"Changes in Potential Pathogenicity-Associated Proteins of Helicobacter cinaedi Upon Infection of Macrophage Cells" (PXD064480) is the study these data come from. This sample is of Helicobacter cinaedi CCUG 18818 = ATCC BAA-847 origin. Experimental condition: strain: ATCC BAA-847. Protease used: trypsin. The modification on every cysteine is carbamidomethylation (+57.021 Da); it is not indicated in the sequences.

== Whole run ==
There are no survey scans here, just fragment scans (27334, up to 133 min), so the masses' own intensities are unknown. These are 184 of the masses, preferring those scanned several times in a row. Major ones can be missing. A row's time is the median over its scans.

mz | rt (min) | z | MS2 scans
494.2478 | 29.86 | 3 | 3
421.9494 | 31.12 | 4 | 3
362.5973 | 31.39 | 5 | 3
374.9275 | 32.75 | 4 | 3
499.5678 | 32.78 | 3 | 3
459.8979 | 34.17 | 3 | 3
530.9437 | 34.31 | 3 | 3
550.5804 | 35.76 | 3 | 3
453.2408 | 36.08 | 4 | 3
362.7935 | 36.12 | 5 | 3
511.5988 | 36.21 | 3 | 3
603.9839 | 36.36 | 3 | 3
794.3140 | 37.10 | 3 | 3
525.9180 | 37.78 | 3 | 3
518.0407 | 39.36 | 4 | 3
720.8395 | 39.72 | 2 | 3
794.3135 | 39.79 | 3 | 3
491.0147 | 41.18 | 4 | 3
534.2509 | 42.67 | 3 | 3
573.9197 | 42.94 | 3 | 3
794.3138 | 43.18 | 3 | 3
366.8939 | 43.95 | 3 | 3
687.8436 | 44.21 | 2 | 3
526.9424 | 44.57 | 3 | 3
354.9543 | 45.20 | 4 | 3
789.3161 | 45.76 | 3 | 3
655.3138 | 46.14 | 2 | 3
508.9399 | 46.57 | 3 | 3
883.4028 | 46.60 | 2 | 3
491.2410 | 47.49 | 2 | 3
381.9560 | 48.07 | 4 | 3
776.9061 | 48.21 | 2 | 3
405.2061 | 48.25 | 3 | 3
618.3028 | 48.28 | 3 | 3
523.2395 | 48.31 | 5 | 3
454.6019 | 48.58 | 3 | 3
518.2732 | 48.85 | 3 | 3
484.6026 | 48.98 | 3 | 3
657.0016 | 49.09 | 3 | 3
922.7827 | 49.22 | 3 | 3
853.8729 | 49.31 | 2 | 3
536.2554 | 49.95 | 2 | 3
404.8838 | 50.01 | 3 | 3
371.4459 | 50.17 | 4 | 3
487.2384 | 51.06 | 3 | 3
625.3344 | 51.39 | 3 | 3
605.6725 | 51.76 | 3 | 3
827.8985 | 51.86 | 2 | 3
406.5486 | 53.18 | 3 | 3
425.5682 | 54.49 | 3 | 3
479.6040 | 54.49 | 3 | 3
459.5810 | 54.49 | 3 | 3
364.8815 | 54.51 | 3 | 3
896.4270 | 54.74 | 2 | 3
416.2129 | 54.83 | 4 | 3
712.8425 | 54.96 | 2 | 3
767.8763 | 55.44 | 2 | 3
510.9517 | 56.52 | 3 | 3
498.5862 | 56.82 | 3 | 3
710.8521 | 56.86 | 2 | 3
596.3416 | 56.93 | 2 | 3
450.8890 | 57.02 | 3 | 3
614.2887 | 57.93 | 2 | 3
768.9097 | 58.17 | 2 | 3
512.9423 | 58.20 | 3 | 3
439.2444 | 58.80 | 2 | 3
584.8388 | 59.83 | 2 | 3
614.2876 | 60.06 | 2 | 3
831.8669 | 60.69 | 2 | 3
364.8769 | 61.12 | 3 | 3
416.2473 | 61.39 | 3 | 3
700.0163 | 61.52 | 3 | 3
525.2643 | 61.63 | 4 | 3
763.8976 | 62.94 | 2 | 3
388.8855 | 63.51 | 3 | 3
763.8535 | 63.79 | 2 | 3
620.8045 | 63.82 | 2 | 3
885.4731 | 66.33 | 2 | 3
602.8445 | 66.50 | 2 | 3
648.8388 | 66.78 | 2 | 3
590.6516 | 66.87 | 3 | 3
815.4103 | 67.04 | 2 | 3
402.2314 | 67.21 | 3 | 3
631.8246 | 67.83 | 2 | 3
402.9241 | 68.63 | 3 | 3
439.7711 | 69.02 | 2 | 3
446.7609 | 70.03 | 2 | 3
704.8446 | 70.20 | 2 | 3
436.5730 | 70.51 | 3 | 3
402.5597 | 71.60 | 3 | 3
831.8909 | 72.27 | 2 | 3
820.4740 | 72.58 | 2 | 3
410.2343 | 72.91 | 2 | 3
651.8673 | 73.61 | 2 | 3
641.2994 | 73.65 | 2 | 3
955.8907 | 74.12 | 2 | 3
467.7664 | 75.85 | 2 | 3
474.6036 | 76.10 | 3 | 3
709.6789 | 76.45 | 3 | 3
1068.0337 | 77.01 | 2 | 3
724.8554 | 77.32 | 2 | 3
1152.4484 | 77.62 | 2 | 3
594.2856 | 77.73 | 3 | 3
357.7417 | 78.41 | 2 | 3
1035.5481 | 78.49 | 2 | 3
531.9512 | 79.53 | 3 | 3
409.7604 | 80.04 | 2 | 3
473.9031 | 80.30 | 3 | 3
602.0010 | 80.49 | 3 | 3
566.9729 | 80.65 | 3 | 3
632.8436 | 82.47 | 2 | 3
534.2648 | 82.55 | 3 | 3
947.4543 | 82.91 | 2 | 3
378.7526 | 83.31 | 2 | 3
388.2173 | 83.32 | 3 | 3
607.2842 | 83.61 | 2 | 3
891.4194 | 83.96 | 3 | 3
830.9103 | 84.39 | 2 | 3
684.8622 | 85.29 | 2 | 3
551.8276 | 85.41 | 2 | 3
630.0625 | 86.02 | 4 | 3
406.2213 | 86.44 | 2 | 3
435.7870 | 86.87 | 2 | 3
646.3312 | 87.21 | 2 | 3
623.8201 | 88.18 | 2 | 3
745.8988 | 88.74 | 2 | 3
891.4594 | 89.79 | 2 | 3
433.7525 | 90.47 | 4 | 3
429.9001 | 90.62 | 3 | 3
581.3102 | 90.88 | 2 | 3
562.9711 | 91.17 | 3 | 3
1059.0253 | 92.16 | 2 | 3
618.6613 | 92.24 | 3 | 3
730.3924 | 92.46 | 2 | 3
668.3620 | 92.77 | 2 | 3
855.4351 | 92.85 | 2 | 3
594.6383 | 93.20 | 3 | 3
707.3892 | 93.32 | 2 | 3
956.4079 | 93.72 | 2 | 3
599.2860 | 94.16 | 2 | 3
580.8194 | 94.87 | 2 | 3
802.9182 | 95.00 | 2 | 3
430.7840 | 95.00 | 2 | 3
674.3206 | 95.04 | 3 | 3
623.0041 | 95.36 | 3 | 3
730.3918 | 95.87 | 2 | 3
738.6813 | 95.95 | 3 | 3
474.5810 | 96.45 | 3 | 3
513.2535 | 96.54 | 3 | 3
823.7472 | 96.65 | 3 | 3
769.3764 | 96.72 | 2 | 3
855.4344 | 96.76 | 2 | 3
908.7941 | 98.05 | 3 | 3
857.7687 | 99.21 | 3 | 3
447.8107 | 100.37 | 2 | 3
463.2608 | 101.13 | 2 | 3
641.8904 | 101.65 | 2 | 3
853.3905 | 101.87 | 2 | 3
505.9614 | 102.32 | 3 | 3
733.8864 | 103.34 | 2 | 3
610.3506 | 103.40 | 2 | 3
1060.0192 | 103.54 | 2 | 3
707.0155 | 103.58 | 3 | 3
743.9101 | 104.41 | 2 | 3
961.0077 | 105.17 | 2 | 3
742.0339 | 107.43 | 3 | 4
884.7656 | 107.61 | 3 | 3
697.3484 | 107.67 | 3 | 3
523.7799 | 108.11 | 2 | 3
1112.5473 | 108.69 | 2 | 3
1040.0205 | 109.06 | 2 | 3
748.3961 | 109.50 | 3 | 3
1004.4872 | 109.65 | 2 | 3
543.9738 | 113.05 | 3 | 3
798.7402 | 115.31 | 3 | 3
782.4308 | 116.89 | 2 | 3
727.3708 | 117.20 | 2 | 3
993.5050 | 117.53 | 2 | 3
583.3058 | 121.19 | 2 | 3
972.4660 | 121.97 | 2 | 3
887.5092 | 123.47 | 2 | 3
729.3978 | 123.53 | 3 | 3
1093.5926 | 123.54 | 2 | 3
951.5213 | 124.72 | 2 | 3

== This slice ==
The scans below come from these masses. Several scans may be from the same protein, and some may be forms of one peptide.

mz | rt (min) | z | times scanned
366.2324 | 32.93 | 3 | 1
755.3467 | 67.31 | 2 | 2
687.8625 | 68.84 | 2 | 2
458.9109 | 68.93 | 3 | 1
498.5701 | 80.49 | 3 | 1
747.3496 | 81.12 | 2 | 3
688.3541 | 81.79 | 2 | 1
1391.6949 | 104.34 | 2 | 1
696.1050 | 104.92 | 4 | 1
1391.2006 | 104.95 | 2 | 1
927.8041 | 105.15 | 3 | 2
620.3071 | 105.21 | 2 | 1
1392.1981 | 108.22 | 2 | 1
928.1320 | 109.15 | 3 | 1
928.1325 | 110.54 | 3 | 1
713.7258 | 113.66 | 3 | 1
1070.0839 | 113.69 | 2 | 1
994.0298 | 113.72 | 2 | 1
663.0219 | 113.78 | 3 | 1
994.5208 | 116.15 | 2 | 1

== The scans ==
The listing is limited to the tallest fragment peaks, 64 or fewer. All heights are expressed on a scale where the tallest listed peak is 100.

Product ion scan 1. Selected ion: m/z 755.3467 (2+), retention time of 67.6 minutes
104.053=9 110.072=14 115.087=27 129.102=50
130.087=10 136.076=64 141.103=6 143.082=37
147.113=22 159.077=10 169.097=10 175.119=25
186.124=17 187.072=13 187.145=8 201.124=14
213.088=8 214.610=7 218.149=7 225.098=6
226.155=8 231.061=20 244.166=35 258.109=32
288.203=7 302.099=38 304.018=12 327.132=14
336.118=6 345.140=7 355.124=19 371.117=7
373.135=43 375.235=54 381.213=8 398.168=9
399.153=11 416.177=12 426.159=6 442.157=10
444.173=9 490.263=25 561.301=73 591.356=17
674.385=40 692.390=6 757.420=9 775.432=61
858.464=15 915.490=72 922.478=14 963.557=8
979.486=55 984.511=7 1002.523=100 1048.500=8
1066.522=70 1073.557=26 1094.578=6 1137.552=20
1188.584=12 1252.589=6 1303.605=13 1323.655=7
Ranked matches:
1) AADDASGM(ox)TIADSLR (0.99)
Interpreted peaks: {"175.12": "y1", "288.20": "y2", "375.24": "y3", "490.26": "y4", "561.30": "y5", "674.39": "y6", "775.43": "y7", "979.49": "y9", "1066.52": "y10", "1137.55": "y11", "1252.59": "y12", "143.08": "b2", "258.11": "b3", "373.14": "b4", "444.17": "b5", "757.42": "y7-H2O", "858.46": "y8-CH4SO", "915.49": "y9-CH4SO", "1002.52": "y10-CH4SO", "1048.50": "y10-H2O", "1073.56": "y11-CH4SO", "1188.58": "y12-CH4SO", "355.12": "b4-H2O", "426.16": "b5-H2O", "115.09": "a2", "345.14": "a4", "416.18": "a5", "159.08": "internal-AS", "187.07": "internal-AD", "201.12": "internal-SL", "231.06": "internal-DD", "302.10": "internal-ADD", "104.05": "imm M"}

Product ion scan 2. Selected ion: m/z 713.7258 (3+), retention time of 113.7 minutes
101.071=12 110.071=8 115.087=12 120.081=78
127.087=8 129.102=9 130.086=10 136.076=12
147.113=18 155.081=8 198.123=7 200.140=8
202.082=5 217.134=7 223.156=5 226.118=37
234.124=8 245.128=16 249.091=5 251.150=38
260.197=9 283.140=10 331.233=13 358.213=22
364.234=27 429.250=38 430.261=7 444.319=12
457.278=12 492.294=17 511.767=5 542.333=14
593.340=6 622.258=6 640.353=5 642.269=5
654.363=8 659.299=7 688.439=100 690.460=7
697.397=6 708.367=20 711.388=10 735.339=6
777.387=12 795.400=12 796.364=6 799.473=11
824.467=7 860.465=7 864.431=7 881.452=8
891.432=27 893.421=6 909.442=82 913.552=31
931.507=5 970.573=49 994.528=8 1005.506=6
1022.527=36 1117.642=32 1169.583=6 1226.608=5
Ranked matches:
1) LHIQTDSNIFGPQPFLAIK (0.99)
Interpreted peaks: {"147.11": "y1", "260.20": "y2", "331.23": "y3", "444.32": "y4", "688.44": "y6", "913.55": "y8", "457.28": "y8 2+", "970.57": "y9", "1117.64": "y10", "251.15": "b2", "364.23": "b3", "492.29": "b4", "593.34": "b5", "708.37": "b6", "795.40": "b7", "909.44": "b8", "1022.53": "b9", "511.77": "b9 2+", "1226.61": "b11", "129.10": "y1-H2O", "130.09": "y1-NH3", "799.47": "y7-NH3", "777.39": "b7-H2O", "891.43": "b8-H2O", "1005.51": "b9-NH3", "223.16": "a2", "881.45": "a8", "994.53": "a9", "127.09": "internal-GP-CO", "155.08": "internal-GP", "198.12": "internal-PQ-CO", "202.08": "internal-SN", "217.13": "internal-PF-CO", "226.12": "internal-PQ", "245.13": "internal-PF", "283.14": "internal-GPQ", "358.21": "internal-PFL", "429.25": "internal-PFLA", "542.33": "internal-PFLAI", "654.36": "internal-PQPFLA", "101.07": "imm Q", "110.07": "imm H", "120.08": "imm F"}

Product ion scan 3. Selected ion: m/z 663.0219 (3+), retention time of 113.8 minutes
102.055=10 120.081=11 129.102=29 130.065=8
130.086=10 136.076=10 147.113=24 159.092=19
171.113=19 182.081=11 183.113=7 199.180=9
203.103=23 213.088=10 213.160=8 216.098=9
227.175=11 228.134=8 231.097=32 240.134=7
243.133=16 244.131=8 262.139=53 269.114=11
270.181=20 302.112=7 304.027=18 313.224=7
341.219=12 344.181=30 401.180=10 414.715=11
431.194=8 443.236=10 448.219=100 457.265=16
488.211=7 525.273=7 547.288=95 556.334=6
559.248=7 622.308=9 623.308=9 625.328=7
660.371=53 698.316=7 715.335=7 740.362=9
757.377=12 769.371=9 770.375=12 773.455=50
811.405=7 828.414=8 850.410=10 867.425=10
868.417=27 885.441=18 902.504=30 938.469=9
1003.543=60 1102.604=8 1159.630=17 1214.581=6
Ranked matches:
1) IGVASNTNAGVTELIVWDK (0.99)
Interpreted peaks: {"147.11": "y1", "262.14": "y2", "448.22": "y3", "547.29": "y4", "660.37": "y5", "773.46": "y6", "902.50": "y7", "1003.54": "y8", "1102.60": "y9", "1159.63": "y10", "171.11": "b2", "270.18": "b3", "341.22": "b4", "757.38": "b8", "828.41": "b9", "885.44": "b10", "129.10": "y1-H2O", "130.09": "y1-NH3", "244.13": "y2-H2O", "431.19": "y3-NH3", "216.10": "y3-NH3 2+", "443.24": "y7-NH3 2+", "625.33": "b7-H2O", "740.36": "b8-NH3", "867.43": "b10-H2O", "868.42": "b10-NH3", "313.22": "a4", "199.18": "internal-LI-CO", "203.10": "internal-TE-CO", "213.09": "internal-TE-H2O", "213.16": "internal-IV", "227.18": "internal-LI", "228.13": "internal-GVA", "231.10": "internal-TE", "243.13": "internal-EL", "302.11": "internal-WD", "344.18": "internal-TEL", "401.18": "internal-VWD", "457.27": "internal-TELI", "102.06": "imm E", "159.09": "imm W"}

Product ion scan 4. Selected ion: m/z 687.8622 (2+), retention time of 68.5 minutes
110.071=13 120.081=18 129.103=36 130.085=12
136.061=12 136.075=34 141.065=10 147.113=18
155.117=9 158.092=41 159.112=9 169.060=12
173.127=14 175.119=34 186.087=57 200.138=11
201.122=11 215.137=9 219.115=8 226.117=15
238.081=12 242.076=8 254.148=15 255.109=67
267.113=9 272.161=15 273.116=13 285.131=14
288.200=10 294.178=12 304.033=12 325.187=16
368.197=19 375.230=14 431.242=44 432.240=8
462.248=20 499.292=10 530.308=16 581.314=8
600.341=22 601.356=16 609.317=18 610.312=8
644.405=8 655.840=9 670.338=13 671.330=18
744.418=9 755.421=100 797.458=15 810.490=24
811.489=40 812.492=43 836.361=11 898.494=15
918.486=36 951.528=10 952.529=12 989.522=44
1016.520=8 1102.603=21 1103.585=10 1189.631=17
Ranked matches:
1) NASLAYPQVHFK (0.99)
Interpreted peaks: {"147.11": "y1", "294.18": "y2", "431.24": "y3", "530.31": "y4", "755.42": "y6", "918.49": "y7", "989.52": "y8", "1102.60": "y9", "1189.63": "y10", "186.09": "b2", "273.12": "b3", "129.10": "y1-H2O", "130.09": "y1-NH3", "169.06": "b2-NH3", "255.11": "b3-H2O", "368.20": "b4-H2O", "158.09": "a2", "173.13": "internal-SL-CO", "201.12": "internal-SL", "226.12": "internal-PQ", "254.15": "internal-ASL-H2O", "272.16": "internal-ASL", "325.19": "internal-PQV", "462.25": "internal-PQVH", "609.32": "internal-PQVHF", "110.07": "imm H", "120.08": "imm F", "136.08": "imm Y"}

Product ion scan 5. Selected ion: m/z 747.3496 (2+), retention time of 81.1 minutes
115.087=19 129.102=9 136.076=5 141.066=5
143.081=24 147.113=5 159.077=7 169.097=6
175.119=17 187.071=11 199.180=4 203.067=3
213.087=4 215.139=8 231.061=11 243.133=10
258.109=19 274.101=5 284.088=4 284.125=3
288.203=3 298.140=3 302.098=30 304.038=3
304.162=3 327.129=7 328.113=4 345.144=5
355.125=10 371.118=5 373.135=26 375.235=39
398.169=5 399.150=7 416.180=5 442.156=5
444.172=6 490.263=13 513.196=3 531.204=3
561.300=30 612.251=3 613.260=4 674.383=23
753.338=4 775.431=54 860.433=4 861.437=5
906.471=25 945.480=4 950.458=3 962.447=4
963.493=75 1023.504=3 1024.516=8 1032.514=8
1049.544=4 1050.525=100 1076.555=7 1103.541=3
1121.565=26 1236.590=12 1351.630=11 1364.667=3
Against scan 1, the neutral mass is about 15.99 Da lighter. The peaks in common include that scan's b5, y1, y2, y3, y4, y5, y6 and y7. Moved by the same mass: that scan's y9 to 963.49, y10 to 1050.53, y11 to 1121.57, y12 to 1236.59.
Ranked matches:
1) AADDASGMTIADSLR (0.99)
Interpreted peaks: {"175.12": "y1", "288.20": "y2", "375.24": "y3", "490.26": "y4", "561.30": "y5", "674.38": "y6", "775.43": "y7", "906.47": "y8", "963.49": "y9", "1050.53": "y10", "1121.57": "y11", "1236.59": "y12", "143.08": "b2", "258.11": "b3", "373.14": "b4", "444.17": "b5", "531.20": "b6", "945.48": "y9-H2O", "1032.51": "y10-H2O", "355.13": "b4-H2O", "513.20": "b6-H2O", "115.09": "a2", "416.18": "a5", "141.07": "internal-AS-H2O", "159.08": "internal-AS", "187.07": "internal-AD", "203.07": "internal-DS", "215.14": "internal-TI", "231.06": "internal-DD", "274.10": "internal-DAS", "302.10": "internal-ADD"}

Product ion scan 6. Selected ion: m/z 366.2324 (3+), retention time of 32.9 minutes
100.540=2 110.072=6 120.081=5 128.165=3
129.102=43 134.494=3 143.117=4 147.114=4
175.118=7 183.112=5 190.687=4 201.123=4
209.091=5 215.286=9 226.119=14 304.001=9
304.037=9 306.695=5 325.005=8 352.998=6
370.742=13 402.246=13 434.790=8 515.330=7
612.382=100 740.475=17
Ranked matches:
1) LDKKPLNLR (0.99)
Interpreted peaks: {"175.12": "y1", "402.25": "y3", "515.33": "y4", "612.38": "y5", "306.70": "y5 2+", "740.48": "y6", "370.74": "y6 2+", "434.79": "y7 2+", "201.12": "a2"}

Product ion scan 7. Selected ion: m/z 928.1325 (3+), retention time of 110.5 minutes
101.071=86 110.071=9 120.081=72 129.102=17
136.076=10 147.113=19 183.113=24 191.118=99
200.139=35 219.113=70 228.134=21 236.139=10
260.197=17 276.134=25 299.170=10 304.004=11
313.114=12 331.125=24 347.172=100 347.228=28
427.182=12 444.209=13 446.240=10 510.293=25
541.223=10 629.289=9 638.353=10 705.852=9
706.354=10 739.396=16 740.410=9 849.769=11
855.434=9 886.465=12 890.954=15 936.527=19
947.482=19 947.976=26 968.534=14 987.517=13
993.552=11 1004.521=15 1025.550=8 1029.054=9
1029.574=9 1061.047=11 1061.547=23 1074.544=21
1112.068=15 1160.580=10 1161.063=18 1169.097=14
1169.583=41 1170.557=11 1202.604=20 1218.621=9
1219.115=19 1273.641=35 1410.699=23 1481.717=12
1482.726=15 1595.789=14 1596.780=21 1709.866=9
Ranked matches:
1) AFQVNTNINALN(deam)AHAQSTFTQYSLK (0.85)
Interpreted peaks: {"147.11": "y1", "260.20": "y2", "347.23": "y3", "510.29": "y4", "638.35": "y5", "739.40": "y6", "886.47": "y7", "987.52": "y8", "1074.54": "y9", "1202.60": "y10", "1273.64": "y11", "1410.70": "y12", "705.85": "y12 2+", "1481.72": "y13", "1596.78": "y14", "1709.87": "y15", "855.43": "y15 2+", "890.95": "y16 2+", "947.98": "y17 2+", "1004.52": "y18 2+", "1061.55": "y19 2+", "1112.07": "y20 2+", "1169.10": "y21 2+", "1218.62": "y22 2+", "219.11": "b2", "347.17": "b3", "446.24": "b4", "129.10": "y1-H2O", "1160.58": "y21-NH3 2+", "1169.58": "b11-NH3", "191.12": "a2", "200.14": "internal-QV-CO", "228.13": "internal-QV", "276.13": "internal-FQ", "299.17": "internal-INA", "101.07": "imm Q", "110.07": "imm H", "120.08": "imm F", "136.08": "imm Y", "706.35": "y12 2+ M+1", "1219.12": "y22 2+ M+1", "1482.73": "y13 M+1"}

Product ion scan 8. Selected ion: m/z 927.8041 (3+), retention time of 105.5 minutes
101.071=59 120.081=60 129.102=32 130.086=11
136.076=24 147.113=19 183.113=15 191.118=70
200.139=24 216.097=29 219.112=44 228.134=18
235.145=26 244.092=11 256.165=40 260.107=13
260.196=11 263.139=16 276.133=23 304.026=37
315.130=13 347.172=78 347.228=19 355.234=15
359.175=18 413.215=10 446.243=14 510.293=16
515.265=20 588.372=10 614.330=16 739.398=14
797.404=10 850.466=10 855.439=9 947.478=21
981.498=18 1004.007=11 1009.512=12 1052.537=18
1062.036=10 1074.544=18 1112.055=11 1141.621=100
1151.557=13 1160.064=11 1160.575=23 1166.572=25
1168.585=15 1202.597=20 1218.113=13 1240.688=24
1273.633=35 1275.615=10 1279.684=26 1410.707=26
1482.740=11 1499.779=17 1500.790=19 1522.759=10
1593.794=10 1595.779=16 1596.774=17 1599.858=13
Relative to scan 7, the neutral mass is about 0.99 Da lighter. Shared peaks include that scan's y2, y3, y4, y6, y9, y10, y11 and y12. Shifted by that mass, divided by the ion's charge: that scan's y14 to 1595.78, y17 2+ to 947.48, y18 2+ to 1004.01, y21 2+ to 1168.59.
Ranked matches:
1) AFQVNTNINALNAHAQSTFTQYSLK (0.99)
Interpreted peaks: {"147.11": "y1", "260.20": "y2", "347.23": "y3", "510.29": "y4", "739.40": "y6", "1074.54": "y9", "1202.60": "y10", "1273.63": "y11", "1410.71": "y12", "1595.78": "y14", "947.48": "y17 2+", "1004.01": "y18 2+", "1168.59": "y21 2+", "219.11": "b2", "347.17": "b3", "446.24": "b4", "129.10": "y1-H2O", "130.09": "y1-NH3", "1052.54": "y19-NH3 2+", "1160.06": "y21-NH3 2+", "191.12": "a2", "200.14": "internal-QV-CO", "216.10": "internal-NT", "228.13": "internal-QV", "276.13": "internal-FQ", "413.22": "internal-NINA", "101.07": "imm Q", "120.08": "imm F", "136.08": "imm Y", "1160.58": "y21-NH3 2+ M+1", "1596.77": "y14 M+1"}

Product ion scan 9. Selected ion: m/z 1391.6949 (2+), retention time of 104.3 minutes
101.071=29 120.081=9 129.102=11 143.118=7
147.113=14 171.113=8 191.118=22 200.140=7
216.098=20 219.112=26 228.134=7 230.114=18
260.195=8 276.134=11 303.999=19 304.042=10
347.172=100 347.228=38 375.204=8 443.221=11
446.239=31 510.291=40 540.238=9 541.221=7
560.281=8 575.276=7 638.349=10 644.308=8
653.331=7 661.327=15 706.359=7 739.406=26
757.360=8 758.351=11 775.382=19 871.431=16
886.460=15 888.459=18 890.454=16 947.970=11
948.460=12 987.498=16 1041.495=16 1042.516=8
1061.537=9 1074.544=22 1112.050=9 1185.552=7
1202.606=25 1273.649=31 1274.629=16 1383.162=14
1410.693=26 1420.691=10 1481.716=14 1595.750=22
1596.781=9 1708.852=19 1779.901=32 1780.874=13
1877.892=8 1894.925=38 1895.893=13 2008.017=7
The same neutral mass as scan 7, at another charge, but 6 min earlier. Recurring here: that scan's y10, y11, y12, y13, y14, y17 2+, y19 2+ and y20 2+.
Ranked matches:
1) AFQVNTNINALN(deam)AHAQSTFTQYSLK (0.80)
2) AFQVNTNIN(deam)ALNAHAQSTFTQYSLK (0.20)
Interpreted peaks, taking the likeliest candidate: {"147.11": "y1", "260.20": "y2", "347.23": "y3", "510.29": "y4", "638.35": "y5", "739.41": "y6", "886.46": "y7", "987.50": "y8", "1074.54": "y9", "1202.61": "y10", "1273.65": "y11", "1410.69": "y12", "1481.72": "y13", "1596.78": "y14", "1780.87": "y16", "1894.93": "y17", "947.97": "y17 2+", "2008.02": "y18", "1061.54": "y19 2+", "1112.05": "y20 2+", "219.11": "b2", "347.17": "b3", "446.24": "b4", "560.28": "b5", "661.33": "b6", "775.38": "b7", "888.46": "b8", "1708.85": "b16", "129.10": "y1-H2O", "1877.89": "y17-NH3", "644.31": "b6-NH3", "757.36": "b7-H2O", "758.35": "b7-NH3", "871.43": "b8-NH3", "191.12": "a2", "1383.16": "prec-NH3 2+", "200.14": "internal-QV-CO", "216.10": "internal-NT", "228.13": "internal-QV", "230.11": "internal-TQ", "276.13": "internal-FQ", "375.20": "internal-FQV", "443.22": "internal-QVNT", "101.07": "imm Q", "120.08": "imm F"}

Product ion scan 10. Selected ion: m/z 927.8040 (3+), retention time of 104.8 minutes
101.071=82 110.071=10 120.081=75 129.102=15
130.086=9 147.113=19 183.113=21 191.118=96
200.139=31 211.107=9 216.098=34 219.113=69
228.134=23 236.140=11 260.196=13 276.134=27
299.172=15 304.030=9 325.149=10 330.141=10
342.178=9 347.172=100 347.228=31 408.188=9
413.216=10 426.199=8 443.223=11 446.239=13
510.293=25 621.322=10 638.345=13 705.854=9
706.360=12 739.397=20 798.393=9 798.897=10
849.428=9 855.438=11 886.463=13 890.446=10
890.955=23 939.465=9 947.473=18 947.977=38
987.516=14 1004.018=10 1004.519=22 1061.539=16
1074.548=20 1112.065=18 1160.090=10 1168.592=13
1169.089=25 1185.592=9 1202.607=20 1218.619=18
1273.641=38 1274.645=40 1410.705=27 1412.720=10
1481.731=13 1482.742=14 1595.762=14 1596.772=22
Same precursor as scan 8. Shared peaks include scan 8's y9, y10, y11, y12, y14, y17 2+, y18 2+ and y21 2+.
Ranked matches:
1) AFQVNTNINALNAHAQSTFTQYSLK (0.99)
Interpreted peaks: {"147.11": "y1", "260.20": "y2", "347.23": "y3", "510.29": "y4", "638.35": "y5", "739.40": "y6", "886.46": "y7", "987.52": "y8", "1074.55": "y9", "1202.61": "y10", "1273.64": "y11", "1410.71": "y12", "705.85": "y12 2+", "1481.73": "y13", "1595.76": "y14", "798.39": "y14 2+", "890.45": "y16 2+", "947.47": "y17 2+", "1004.02": "y18 2+", "1168.59": "y21 2+", "219.11": "b2", "347.17": "b3", "446.24": "b4", "129.10": "y1-H2O", "130.09": "y1-NH3", "621.32": "y5-NH3", "1185.59": "y10-NH3", "330.14": "b3-NH3", "939.47": "b18-H2O 2+", "191.12": "a2", "200.14": "internal-QV-CO", "216.10": "internal-NT", "228.13": "internal-QV", "276.13": "internal-FQ", "299.17": "internal-INA", "342.18": "internal-QVN", "413.22": "internal-NINA", "443.22": "internal-QVNT", "101.07": "imm Q", "110.07": "imm H", "120.08": "imm F", "706.36": "y12 2+ M+1", "798.90": "y14 2+ M+1", "947.98": "y17 2+ M+1", "1004.52": "y18 2+ M+1", "1169.09": "y21 2+ M+1", "1274.65": "y11 M+1", "1482.74": "y13 M+1", "1596.77": "y14 M+1"}

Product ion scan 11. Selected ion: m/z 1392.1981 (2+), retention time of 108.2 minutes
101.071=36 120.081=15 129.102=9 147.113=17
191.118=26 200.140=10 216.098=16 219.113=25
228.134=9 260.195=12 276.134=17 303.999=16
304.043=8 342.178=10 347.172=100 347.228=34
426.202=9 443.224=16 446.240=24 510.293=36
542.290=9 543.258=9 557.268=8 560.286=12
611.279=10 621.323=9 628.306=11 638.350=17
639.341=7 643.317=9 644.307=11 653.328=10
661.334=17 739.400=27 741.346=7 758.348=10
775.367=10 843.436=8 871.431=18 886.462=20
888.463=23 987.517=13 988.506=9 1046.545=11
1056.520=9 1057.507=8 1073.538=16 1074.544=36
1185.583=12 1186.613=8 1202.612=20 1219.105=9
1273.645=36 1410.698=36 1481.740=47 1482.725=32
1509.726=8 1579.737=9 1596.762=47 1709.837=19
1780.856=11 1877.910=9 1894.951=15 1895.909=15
Ranked matches:
1) AFQVNTNINALN(deam)AHAQSTFTQYSLK isolated at M+1 (0.90)
Interpreted peaks: {"147.11": "y1", "260.20": "y2", "347.23": "y3", "510.29": "y4", "638.35": "y5", "739.40": "y6", "886.46": "y7", "987.52": "y8", "1074.54": "y9", "1202.61": "y10", "1273.65": "y11", "1410.70": "y12", "1481.74": "y13", "1596.76": "y14", "1709.84": "y15", "1780.86": "y16", "1894.95": "y17", "219.11": "b2", "347.17": "b3", "446.24": "b4", "560.29": "b5", "661.33": "b6", "775.37": "b7", "888.46": "b8", "1073.54": "b10", "1186.61": "b11", "1509.73": "b14", "129.10": "y1-H2O", "621.32": "y5-NH3", "1057.51": "y9-NH3", "1185.58": "y10-NH3", "1579.74": "y14-NH3", "1877.91": "y17-NH3", "543.26": "b5-NH3", "643.32": "b6-H2O", "644.31": "b6-NH3", "758.35": "b7-NH3", "871.43": "b8-NH3", "1056.52": "b10-NH3", "191.12": "a2", "200.14": "internal-QV-CO", "216.10": "internal-NT", "228.13": "internal-QV", "276.13": "internal-FQ", "342.18": "internal-QVN", "443.22": "internal-QVNT", "101.07": "imm Q", "120.08": "imm F"}

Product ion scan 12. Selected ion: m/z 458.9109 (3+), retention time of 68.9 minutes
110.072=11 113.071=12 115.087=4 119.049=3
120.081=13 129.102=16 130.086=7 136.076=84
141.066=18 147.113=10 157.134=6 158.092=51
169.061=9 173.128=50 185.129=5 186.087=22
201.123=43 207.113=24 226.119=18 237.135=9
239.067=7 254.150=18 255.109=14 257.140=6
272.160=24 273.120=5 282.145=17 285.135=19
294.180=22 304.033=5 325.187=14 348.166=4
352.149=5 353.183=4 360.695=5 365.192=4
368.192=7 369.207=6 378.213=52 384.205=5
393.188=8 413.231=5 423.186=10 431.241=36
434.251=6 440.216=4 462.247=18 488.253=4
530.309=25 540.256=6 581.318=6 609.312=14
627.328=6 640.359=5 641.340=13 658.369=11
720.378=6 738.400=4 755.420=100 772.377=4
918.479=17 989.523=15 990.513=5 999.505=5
Same neutral mass as scan 4, at another charge and at about the same time. The peaks in common include scan 4's b3, y1, y2, y3, y4, y6, y7 and y8.
Ranked matches:
1) NASLAYPQVHFK (0.99)
Interpreted peaks: {"147.11": "y1", "294.18": "y2", "431.24": "y3", "530.31": "y4", "658.37": "y5", "755.42": "y6", "378.21": "y6 2+", "918.48": "y7", "989.52": "y8", "186.09": "b2", "273.12": "b3", "129.10": "y1-H2O", "130.09": "y1-NH3", "413.23": "y3-H2O", "641.34": "y5-NH3", "738.40": "y6-NH3", "169.06": "b2-NH3", "255.11": "b3-H2O", "368.19": "b4-H2O", "440.22": "b5-NH3", "158.09": "a2", "157.13": "internal-LA-CO", "173.13": "internal-SL-CO", "185.13": "internal-LA", "201.12": "internal-SL", "226.12": "internal-PQ", "237.14": "internal-VH", "254.15": "internal-ASL-H2O", "257.14": "internal-HF-CO", "272.16": "internal-ASL", "285.14": "internal-HF", "325.19": "internal-PQV", "365.19": "internal-QVH", "384.21": "internal-VHF", "462.25": "internal-PQVH", "488.25": "internal-YPQV", "609.31": "internal-PQVHF", "110.07": "imm H", "120.08": "imm F", "136.08": "imm Y"}

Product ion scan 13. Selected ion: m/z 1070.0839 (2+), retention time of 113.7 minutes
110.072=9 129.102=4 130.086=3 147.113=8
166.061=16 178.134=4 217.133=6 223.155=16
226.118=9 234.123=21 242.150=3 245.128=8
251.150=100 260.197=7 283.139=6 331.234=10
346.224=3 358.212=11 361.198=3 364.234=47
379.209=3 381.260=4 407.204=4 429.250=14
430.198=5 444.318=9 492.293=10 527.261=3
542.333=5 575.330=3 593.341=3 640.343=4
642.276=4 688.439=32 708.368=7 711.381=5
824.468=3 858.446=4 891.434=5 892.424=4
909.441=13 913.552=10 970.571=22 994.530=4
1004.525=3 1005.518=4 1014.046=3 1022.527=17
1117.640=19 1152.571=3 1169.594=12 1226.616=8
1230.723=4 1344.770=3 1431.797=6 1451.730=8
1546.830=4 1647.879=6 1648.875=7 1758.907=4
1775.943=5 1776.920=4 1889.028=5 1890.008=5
Same neutral mass as scan 2, in a different charge state and at about the same time. The peaks in common include scan 2's y1, y2, y3, y4, y6, y8, y9 and y10.
Ranked matches:
1) LHIQTDSNIFGPQPFLAIK (0.99)
Interpreted peaks: {"147.11": "y1", "260.20": "y2", "331.23": "y3", "444.32": "y4", "688.44": "y6", "913.55": "y8", "970.57": "y9", "1117.64": "y10", "1230.72": "y11", "1344.77": "y12", "1431.80": "y13", "1546.83": "y14", "1647.88": "y15", "1775.94": "y16", "1889.03": "y17", "251.15": "b2", "364.23": "b3", "492.29": "b4", "593.34": "b5", "708.37": "b6", "909.44": "b8", "1022.53": "b9", "1169.59": "b10", "1226.62": "b11", "1451.73": "b13", "129.10": "y1-H2O", "130.09": "y1-NH3", "1758.91": "y16-NH3", "346.22": "b3-H2O", "575.33": "b5-H2O", "891.43": "b8-H2O", "1152.57": "b10-NH3", "223.16": "a2", "994.53": "a9", "217.13": "internal-PF-CO", "226.12": "internal-PQ", "242.15": "internal-IQ", "245.13": "internal-PF", "283.14": "internal-GPQ", "358.21": "internal-PFL", "379.21": "internal-HIQ", "429.25": "internal-PFLA", "542.33": "internal-PFLAI", "110.07": "imm H", "1648.88": "y15 M+1"}

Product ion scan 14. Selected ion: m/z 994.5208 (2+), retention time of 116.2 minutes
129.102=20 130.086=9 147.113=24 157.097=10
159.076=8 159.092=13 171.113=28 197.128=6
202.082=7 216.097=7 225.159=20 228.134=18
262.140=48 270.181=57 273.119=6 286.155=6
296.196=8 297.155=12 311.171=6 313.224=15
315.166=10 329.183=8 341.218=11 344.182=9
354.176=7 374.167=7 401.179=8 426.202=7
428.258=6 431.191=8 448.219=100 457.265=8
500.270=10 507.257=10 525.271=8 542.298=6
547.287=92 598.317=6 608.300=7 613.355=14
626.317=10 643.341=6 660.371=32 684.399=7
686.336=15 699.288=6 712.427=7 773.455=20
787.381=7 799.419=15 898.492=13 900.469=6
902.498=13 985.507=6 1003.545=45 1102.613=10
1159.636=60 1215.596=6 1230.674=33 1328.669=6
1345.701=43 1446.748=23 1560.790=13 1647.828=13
Compared with scan 3, the neutral mass is about 0.98 Da heavier. The peaks in common include scan 3's y3, y4, y5, y6, y7, y8, y9 and y10.
Ranked matches:
1) IGVASNTN(deam)AGVTELIVWDK (0.99)
Interpreted peaks: {"147.11": "y1", "262.14": "y2", "448.22": "y3", "547.29": "y4", "660.37": "y5", "773.46": "y6", "902.50": "y7", "1003.55": "y8", "1102.61": "y9", "1159.64": "y10", "1230.67": "y11", "1345.70": "y12", "1446.75": "y13", "1560.79": "y14", "1647.83": "y15", "171.11": "b2", "270.18": "b3", "341.22": "b4", "542.30": "b6", "643.34": "b7", "1215.60": "b13", "1328.67": "b14", "129.10": "y1-H2O", "130.09": "y1-NH3", "431.19": "y3-NH3", "900.47": "y17-H2O 2+", "525.27": "b6-NH3", "626.32": "b7-NH3", "313.22": "a4", "157.10": "internal-GV", "159.08": "internal-AS", "202.08": "internal-SN", "216.10": "internal-NT", "228.13": "internal-GVA", "273.12": "internal-ASN", "286.16": "internal-VW", "315.17": "internal-GVAS", "329.18": "internal-AGVT", "344.18": "internal-TEL", "374.17": "internal-ASNT", "401.18": "internal-VWD", "457.27": "internal-TELI", "159.09": "imm W"}

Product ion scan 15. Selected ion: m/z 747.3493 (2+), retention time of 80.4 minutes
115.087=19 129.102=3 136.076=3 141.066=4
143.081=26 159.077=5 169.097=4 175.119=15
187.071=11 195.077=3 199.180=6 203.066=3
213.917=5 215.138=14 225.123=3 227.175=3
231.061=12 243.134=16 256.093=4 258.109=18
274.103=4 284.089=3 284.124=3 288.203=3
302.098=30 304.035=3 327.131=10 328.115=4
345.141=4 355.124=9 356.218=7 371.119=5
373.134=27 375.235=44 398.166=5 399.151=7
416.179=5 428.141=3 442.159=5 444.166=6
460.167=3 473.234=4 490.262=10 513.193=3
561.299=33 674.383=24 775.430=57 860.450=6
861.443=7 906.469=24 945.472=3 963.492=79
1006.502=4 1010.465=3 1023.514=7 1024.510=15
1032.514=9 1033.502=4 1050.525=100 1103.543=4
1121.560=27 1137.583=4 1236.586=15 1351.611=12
Same precursor as scan 5. Recurring here: scan 5's y5, y6, y7, y8, y9, y10, y11 and y12.
Ranked matches:
1) AADDASGMTIADSLR (0.99)
Interpreted peaks: {"175.12": "y1", "288.20": "y2", "375.24": "y3", "490.26": "y4", "561.30": "y5", "674.38": "y6", "775.43": "y7", "906.47": "y8", "963.49": "y9", "1050.53": "y10", "1121.56": "y11", "1236.59": "y12", "1351.61": "y13", "143.08": "b2", "258.11": "b3", "373.13": "b4", "473.23": "y4-NH3", "1032.51": "y10-H2O", "1033.50": "y10-NH3", "1103.54": "y11-H2O", "355.12": "b4-H2O", "513.19": "b6-H2O", "115.09": "a2", "345.14": "a4", "141.07": "internal-AS-H2O", "159.08": "internal-AS", "187.07": "internal-AD", "203.07": "internal-DS", "215.14": "internal-TI", "231.06": "internal-DD", "256.09": "internal-DAS-H2O", "274.10": "internal-DAS", "302.10": "internal-ADD"}

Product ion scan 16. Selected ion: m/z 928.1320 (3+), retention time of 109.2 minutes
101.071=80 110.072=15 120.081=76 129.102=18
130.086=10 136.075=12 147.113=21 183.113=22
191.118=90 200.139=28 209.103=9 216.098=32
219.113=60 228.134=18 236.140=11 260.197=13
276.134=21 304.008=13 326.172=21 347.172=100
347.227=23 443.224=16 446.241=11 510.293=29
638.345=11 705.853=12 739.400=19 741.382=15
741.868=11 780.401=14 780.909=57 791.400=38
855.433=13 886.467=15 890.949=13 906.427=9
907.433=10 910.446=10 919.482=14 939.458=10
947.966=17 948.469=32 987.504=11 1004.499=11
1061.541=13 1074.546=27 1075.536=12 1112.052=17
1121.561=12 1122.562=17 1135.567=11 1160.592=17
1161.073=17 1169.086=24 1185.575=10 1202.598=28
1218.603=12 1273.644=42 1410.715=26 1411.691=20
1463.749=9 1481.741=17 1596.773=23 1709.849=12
The same precursor as scan 7. Shared peaks include that scan's y15, y15 2+, y16 2+, y17 2+, y18 2+, y19 2+, y20 2+ and y21 2+.
Ranked matches:
1) AFQVNTNINALN(deam)AHAQSTFTQYSLK (0.98)
Interpreted peaks: {"147.11": "y1", "260.20": "y2", "347.23": "y3", "510.29": "y4", "638.35": "y5", "739.40": "y6", "886.47": "y7", "987.50": "y8", "1074.55": "y9", "1202.60": "y10", "1273.64": "y11", "1410.72": "y12", "705.85": "y12 2+", "1481.74": "y13", "741.38": "y13 2+", "1596.77": "y14", "1709.85": "y15", "855.43": "y15 2+", "890.95": "y16 2+", "947.97": "y17 2+", "1004.50": "y18 2+", "1061.54": "y19 2+", "1112.05": "y20 2+", "1169.09": "y21 2+", "219.11": "b2", "347.17": "b3", "446.24": "b4", "1218.60": "b22 2+", "129.10": "y1-H2O", "130.09": "y1-NH3", "1185.58": "y10-NH3", "1463.75": "y13-H2O", "939.46": "y17-NH3 2+", "191.12": "a2", "200.14": "internal-QV-CO", "209.10": "internal-AH", "216.10": "internal-NT", "228.13": "internal-QV", "276.13": "internal-FQ", "443.22": "internal-QVNT", "101.07": "imm Q", "110.07": "imm H", "120.08": "imm F", "136.08": "imm Y", "948.47": "y17 2+ M+1"}

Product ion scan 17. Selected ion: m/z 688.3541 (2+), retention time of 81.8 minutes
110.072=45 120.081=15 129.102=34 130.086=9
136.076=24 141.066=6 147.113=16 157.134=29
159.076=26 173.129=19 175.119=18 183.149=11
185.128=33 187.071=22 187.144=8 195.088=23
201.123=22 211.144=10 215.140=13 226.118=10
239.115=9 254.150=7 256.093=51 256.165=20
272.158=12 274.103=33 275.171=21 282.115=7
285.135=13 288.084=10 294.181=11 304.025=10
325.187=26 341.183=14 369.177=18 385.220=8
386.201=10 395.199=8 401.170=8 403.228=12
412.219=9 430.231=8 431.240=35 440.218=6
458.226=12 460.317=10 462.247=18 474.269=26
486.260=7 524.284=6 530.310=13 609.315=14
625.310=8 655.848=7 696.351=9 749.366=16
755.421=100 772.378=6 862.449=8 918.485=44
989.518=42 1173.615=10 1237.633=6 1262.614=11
Compared with scan 12, the neutral mass is about 0.98 Da heavier. The peaks in common include that scan's y1, y2, y3, y4, y6, y7 and y8. Shifted by that mass: that scan's b2 to 187.07, b3 to 274.10.
Ranked matches:
1) N(deam)ASLAYPQVHFK (0.99)
Interpreted peaks: {"147.11": "y1", "294.18": "y2", "431.24": "y3", "530.31": "y4", "755.42": "y6", "918.49": "y7", "989.52": "y8", "187.07": "b2", "274.10": "b3", "458.23": "b5", "129.10": "y1-H2O", "130.09": "y1-NH3", "256.09": "b3-H2O", "369.18": "b4-H2O", "440.22": "b5-H2O", "159.08": "a2", "430.23": "a5", "157.13": "internal-LA-CO", "173.13": "internal-SL-CO", "185.13": "internal-LA", "201.12": "internal-SL", "226.12": "internal-PQ", "285.14": "internal-HF", "325.19": "internal-PQV", "462.25": "internal-PQVH", "609.32": "internal-PQVHF", "110.07": "imm H", "120.08": "imm F", "136.08": "imm Y"}

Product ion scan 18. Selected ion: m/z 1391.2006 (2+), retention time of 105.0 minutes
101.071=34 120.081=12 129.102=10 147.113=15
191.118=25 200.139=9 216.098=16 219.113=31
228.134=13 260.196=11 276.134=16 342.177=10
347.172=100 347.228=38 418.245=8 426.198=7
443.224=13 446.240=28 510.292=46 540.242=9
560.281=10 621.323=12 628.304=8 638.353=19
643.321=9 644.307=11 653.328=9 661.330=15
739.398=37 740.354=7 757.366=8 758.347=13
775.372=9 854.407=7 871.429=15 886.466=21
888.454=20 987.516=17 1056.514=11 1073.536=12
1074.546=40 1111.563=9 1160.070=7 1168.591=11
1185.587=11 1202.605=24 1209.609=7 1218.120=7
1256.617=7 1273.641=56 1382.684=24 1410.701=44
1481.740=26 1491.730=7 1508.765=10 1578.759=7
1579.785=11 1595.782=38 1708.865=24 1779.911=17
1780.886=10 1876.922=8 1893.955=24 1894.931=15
Same neutral mass as scan 10, in a different charge state and at about the same time. Recurring here: that scan's y8, y9, y10, y11, y12, y13, y14 and y21 2+.
Ranked matches:
1) AFQVNTNINALNAHAQSTFTQYSLK (0.99)
Interpreted peaks: {"147.11": "y1", "260.20": "y2", "347.23": "y3", "510.29": "y4", "638.35": "y5", "739.40": "y6", "886.47": "y7", "987.52": "y8", "1074.55": "y9", "1202.61": "y10", "1273.64": "y11", "1410.70": "y12", "1481.74": "y13", "1595.78": "y14", "1708.87": "y15", "1779.91": "y16", "1893.96": "y17", "1111.56": "y20 2+", "1168.59": "y21 2+", "1218.12": "y22 2+", "219.11": "b2", "347.17": "b3", "446.24": "b4", "560.28": "b5", "661.33": "b6", "775.37": "b7", "888.45": "b8", "1073.54": "b10", "1508.77": "b14", "1579.79": "b15", "129.10": "y1-H2O", "621.32": "y5-NH3", "1185.59": "y10-NH3", "1256.62": "y11-NH3", "1578.76": "y14-NH3", "1876.92": "y17-NH3", "1160.07": "y21-NH3 2+", "1209.61": "y22-NH3 2+", "643.32": "b6-H2O", "644.31": "b6-NH3", "757.37": "b7-H2O", "758.35": "b7-NH3", "871.43": "b8-NH3", "1056.51": "b10-NH3", "1491.73": "b14-NH3", "191.12": "a2", "418.25": "a4", "1382.68": "prec-NH3 2+", "200.14": "internal-QV-CO", "216.10": "internal-NT", "228.13": "internal-QV", "276.13": "internal-FQ", "342.18": "internal-QVN", "443.22": "internal-QVNT", "540.24": "internal-FTQY", "101.07": "imm Q", "120.08": "imm F"}

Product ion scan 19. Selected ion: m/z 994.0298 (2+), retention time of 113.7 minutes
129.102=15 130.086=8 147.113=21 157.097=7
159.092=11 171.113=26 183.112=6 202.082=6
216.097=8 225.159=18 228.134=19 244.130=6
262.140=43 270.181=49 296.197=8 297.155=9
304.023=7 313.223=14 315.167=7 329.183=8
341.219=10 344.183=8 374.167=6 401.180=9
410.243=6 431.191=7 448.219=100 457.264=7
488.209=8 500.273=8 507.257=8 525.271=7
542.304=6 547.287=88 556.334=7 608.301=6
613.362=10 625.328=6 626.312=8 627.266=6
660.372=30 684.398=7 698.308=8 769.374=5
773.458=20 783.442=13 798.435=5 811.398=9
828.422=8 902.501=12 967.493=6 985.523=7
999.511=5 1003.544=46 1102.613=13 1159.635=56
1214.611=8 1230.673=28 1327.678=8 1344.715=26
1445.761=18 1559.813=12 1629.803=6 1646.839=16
The same neutral mass as scan 3, in a different charge state and at about the same time. Recurring here: scan 3's y3, y4, y5, y6, y7, y8, y9 and y10.
Ranked matches:
1) IGVASNTNAGVTELIVWDK (0.99)
Interpreted peaks: {"147.11": "y1", "262.14": "y2", "448.22": "y3", "547.29": "y4", "660.37": "y5", "773.46": "y6", "902.50": "y7", "1003.54": "y8", "1102.61": "y9", "1159.64": "y10", "1230.67": "y11", "1344.72": "y12", "1445.76": "y13", "1559.81": "y14", "1646.84": "y15", "171.11": "b2", "270.18": "b3", "341.22": "b4", "828.42": "b9", "1214.61": "b13", "1327.68": "b14", "129.10": "y1-H2O", "130.09": "y1-NH3", "244.13": "y2-H2O", "431.19": "y3-NH3", "1629.80": "y15-NH3", "410.24": "b5-H2O", "525.27": "b6-NH3", "625.33": "b7-H2O", "626.31": "b7-NH3", "811.40": "b9-NH3", "967.49": "b11-NH3", "313.22": "a4", "985.52": "prec-NH3 2+", "157.10": "internal-GV", "202.08": "internal-SN", "216.10": "internal-NT", "228.13": "internal-GVA", "315.17": "internal-GVAS", "329.18": "internal-AGVT", "344.18": "internal-TEL", "374.17": "internal-ASNT", "401.18": "internal-VWD", "457.26": "internal-TELI", "159.09": "imm W"}

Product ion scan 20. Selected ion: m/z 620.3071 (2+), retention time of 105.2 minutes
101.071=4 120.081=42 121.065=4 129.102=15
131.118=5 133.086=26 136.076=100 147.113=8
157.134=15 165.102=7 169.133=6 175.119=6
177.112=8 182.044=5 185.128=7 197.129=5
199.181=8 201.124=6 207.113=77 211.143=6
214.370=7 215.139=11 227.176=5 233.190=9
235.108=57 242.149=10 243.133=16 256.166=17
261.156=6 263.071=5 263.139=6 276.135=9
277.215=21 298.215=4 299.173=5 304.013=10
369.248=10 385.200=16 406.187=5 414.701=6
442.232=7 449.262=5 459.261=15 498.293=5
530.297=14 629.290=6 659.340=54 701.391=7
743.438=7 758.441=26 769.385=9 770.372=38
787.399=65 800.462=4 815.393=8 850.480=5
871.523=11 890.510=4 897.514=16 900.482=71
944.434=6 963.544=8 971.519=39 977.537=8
Ranked matches:
1) DM(ox)SFEVNLLR (0.90)
Interpreted peaks: {"175.12": "y1", "743.44": "y6", "890.51": "y7", "977.54": "y8", "263.07": "b2", "120.08": "imm F"}
Likely interfering peptide: AAIILPSSILNK [z=2] - y1 147.11, b3 256.17, y2 261.16, b4 369.25, y7 758.44, y8 871.52

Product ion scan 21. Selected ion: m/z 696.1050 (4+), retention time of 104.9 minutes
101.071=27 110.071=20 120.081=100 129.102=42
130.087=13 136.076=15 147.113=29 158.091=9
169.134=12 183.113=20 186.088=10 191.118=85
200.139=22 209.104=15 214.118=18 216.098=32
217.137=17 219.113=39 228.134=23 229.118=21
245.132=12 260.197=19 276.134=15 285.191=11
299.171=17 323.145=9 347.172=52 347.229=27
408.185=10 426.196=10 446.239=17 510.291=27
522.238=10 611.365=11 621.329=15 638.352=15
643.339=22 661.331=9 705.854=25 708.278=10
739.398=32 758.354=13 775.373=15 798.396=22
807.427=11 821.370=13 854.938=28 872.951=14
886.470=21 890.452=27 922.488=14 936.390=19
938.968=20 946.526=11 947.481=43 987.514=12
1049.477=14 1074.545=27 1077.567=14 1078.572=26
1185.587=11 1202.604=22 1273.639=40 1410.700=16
Same neutral mass as scan 8, at another charge. Shared peaks include scan 8's y3, y4, y6, y9, y10, y11, y12 and y17 2+.
Ranked matches:
1) AFQVNTNINALNAHAQSTFTQYSLK (0.99)
Interpreted peaks: {"147.11": "y1", "260.20": "y2", "347.23": "y3", "510.29": "y4", "638.35": "y5", "739.40": "y6", "886.47": "y7", "987.51": "y8", "1074.55": "y9", "1202.60": "y10", "1273.64": "y11", "1410.70": "y12", "705.85": "y12 2+", "798.40": "y14 2+", "854.94": "y15 2+", "890.45": "y16 2+", "947.48": "y17 2+", "219.11": "b2", "347.17": "b3", "446.24": "b4", "661.33": "b6", "775.37": "b7", "129.10": "y1-H2O", "130.09": "y1-NH3", "621.33": "y5-NH3", "1185.59": "y10-NH3", "938.97": "y17-NH3 2+", "758.35": "b7-NH3", "191.12": "a2", "158.09": "internal-NA-CO", "186.09": "internal-NA", "200.14": "internal-QV-CO", "209.10": "internal-AH", "214.12": "internal-VN", "216.10": "internal-NT", "228.13": "internal-QV", "276.13": "internal-FQ", "299.17": "internal-INA", "323.15": "internal-NAH", "101.07": "imm Q", "110.07": "imm H", "120.08": "imm F", "136.08": "imm Y"}

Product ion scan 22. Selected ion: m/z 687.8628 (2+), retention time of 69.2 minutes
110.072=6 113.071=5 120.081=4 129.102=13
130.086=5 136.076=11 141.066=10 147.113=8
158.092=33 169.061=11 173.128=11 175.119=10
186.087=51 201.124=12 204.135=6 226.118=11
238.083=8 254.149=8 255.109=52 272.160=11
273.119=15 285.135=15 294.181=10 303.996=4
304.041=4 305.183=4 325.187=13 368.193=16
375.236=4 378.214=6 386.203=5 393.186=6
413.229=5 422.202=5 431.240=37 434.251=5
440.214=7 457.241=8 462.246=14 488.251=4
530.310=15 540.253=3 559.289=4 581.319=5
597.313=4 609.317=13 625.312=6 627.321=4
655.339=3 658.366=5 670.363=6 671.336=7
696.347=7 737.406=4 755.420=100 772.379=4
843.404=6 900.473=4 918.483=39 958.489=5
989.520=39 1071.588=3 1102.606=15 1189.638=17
The same neutral mass as scan 12, at another charge and at about the same time. The peaks in common include scan 12's y2, y3, y4, y5, y6, y6 2+, y7 and y8.
Ranked matches:
1) NASLAYPQVHFK (0.99)
Interpreted peaks: {"147.11": "y1", "294.18": "y2", "431.24": "y3", "530.31": "y4", "658.37": "y5", "755.42": "y6", "378.21": "y6 2+", "918.48": "y7", "989.52": "y8", "1102.61": "y9", "1189.64": "y10", "186.09": "b2", "273.12": "b3", "386.20": "b4", "457.24": "b5", "129.10": "y1-H2O", "130.09": "y1-NH3", "413.23": "y3-H2O", "169.06": "b2-NH3", "255.11": "b3-H2O", "368.19": "b4-H2O", "440.21": "b5-NH3", "158.09": "a2", "173.13": "internal-SL-CO", "201.12": "internal-SL", "226.12": "internal-PQ", "254.15": "internal-ASL-H2O", "272.16": "internal-ASL", "285.14": "internal-HF", "325.19": "internal-PQV", "462.25": "internal-PQVH", "488.25": "internal-YPQV", "609.32": "internal-PQVHF", "110.07": "imm H", "120.08": "imm F", "136.08": "imm Y"}

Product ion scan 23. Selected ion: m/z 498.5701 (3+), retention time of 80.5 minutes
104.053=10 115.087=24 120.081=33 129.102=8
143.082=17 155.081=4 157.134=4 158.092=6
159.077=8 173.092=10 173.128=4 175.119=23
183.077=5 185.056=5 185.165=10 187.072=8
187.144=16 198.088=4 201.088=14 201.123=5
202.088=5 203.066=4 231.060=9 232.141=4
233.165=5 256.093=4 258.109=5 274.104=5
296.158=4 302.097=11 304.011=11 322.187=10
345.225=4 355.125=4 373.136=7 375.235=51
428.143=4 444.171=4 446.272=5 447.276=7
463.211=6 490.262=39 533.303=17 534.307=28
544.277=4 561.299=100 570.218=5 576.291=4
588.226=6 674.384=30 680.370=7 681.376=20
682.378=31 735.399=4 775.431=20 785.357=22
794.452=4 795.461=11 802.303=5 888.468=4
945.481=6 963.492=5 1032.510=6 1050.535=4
The same neutral mass as scan 5, in a different charge state. Shared peaks include scan 5's b5, y1, y3, y4, y5, y6, y7 and y9.
Ranked matches:
1) AADDASGMTIADSLR (0.99)
Interpreted peaks: {"175.12": "y1", "375.24": "y3", "490.26": "y4", "561.30": "y5", "674.38": "y6", "775.43": "y7", "963.49": "y9", "143.08": "b2", "258.11": "b3", "373.14": "b4", "444.17": "b5", "588.23": "b7", "158.09": "y1-NH3", "544.28": "y5-NH3", "888.47": "y8-H2O", "945.48": "y9-H2O", "1032.51": "y10-H2O", "355.13": "b4-H2O", "570.22": "b7-H2O", "802.30": "b9-H2O", "115.09": "a2", "159.08": "internal-AS", "173.13": "internal-SL-CO", "185.06": "internal-DS-H2O", "187.07": "internal-AD", "201.12": "internal-SL", "203.07": "internal-DS", "231.06": "internal-DD", "256.09": "internal-DAS-H2O", "274.10": "internal-DAS", "302.10": "internal-ADD", "104.05": "imm M"}
Likely interfering peptide: EALFSTLGR [z=2] - b2 201.09, y2 232.14, y3 345.23, y4 446.27, y5 533.30, y6 680.37

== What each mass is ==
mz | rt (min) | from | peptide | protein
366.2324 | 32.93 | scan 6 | LDKKPLNLR | Uncharacterized protein (A0AAI8MMG8)
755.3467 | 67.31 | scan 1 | AADDASGM(ox)TIADSLR | Flagellin (A0AAI8MLL7)
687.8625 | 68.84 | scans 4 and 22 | NASLAYPQVHFK | Uncharacterized protein (A0AAI8MMG8)
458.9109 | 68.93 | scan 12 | NASLAYPQVHFK | Uncharacterized protein (A0AAI8MMG8)
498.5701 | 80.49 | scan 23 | AADDASGMTIADSLR | Flagellin (A0AAI8MLL7)
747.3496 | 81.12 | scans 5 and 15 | AADDASGMTIADSLR | Flagellin (A0AAI8MLL7)
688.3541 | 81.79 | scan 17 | N(deam)ASLAYPQVHFK | Uncharacterized protein (A0AAI8MMG8)
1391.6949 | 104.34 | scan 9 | AFQVNTNINALN(deam)AHAQSTFTQYSLK (site uncertain) | Flagellin (A0AAI8MLL7)
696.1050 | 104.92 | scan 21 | AFQVNTNINALNAHAQSTFTQYSLK | Flagellin (A0AAI8MLL7)
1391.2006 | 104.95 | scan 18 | AFQVNTNINALNAHAQSTFTQYSLK | Flagellin (A0AAI8MLL7)
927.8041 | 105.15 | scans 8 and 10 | AFQVNTNINALNAHAQSTFTQYSLK | Flagellin (A0AAI8MLL7)
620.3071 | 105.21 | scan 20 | DM(ox)SFEVNLLR | Uncharacterized protein (A0AAI8MMG8)
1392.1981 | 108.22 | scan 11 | AFQVNTNINALN(deam)AHAQSTFTQYSLK isolated at M+1 | Flagellin (A0AAI8MLL7)
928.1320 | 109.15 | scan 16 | AFQVNTNINALN(deam)AHAQSTFTQYSLK | Flagellin (A0AAI8MLL7)
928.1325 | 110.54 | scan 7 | AFQVNTNINALN(deam)AHAQSTFTQYSLK | Flagellin (A0AAI8MLL7)
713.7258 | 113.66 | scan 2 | LHIQTDSNIFGPQPFLAIK | Uncharacterized protein (A0AAI8MMG8)
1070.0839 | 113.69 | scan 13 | LHIQTDSNIFGPQPFLAIK | Uncharacterized protein (A0AAI8MMG8)
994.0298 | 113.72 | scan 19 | IGVASNTNAGVTELIVWDK | Uncharacterized protein (A0AAI8MMG8)
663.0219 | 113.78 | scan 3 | IGVASNTNAGVTELIVWDK | Uncharacterized protein (A0AAI8MMG8)
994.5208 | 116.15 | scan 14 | IGVASNTN(deam)AGVTELIVWDK | Uncharacterized protein (A0AAI8MMG8)

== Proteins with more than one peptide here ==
- Scans 1, 5, 7, 8, 9, 10, 11, 15, 16, 18, 21 and 23: 2 peptides of Flagellin (flaA_1, A0AAI8MLL7). These scans cover residues 2-26 and 41-55 of its 507 residues.
- Scans 2, 3, 4, 6, 12, 13, 14, 17, 19, 20 and 22: 5 peptides of Uncharacterized protein (HCBAA847_0761, A0AAI8MMG8). These scans cover residues 313-322, 327-338, 352-360, 370-388 and 424-442 of its 455 residues.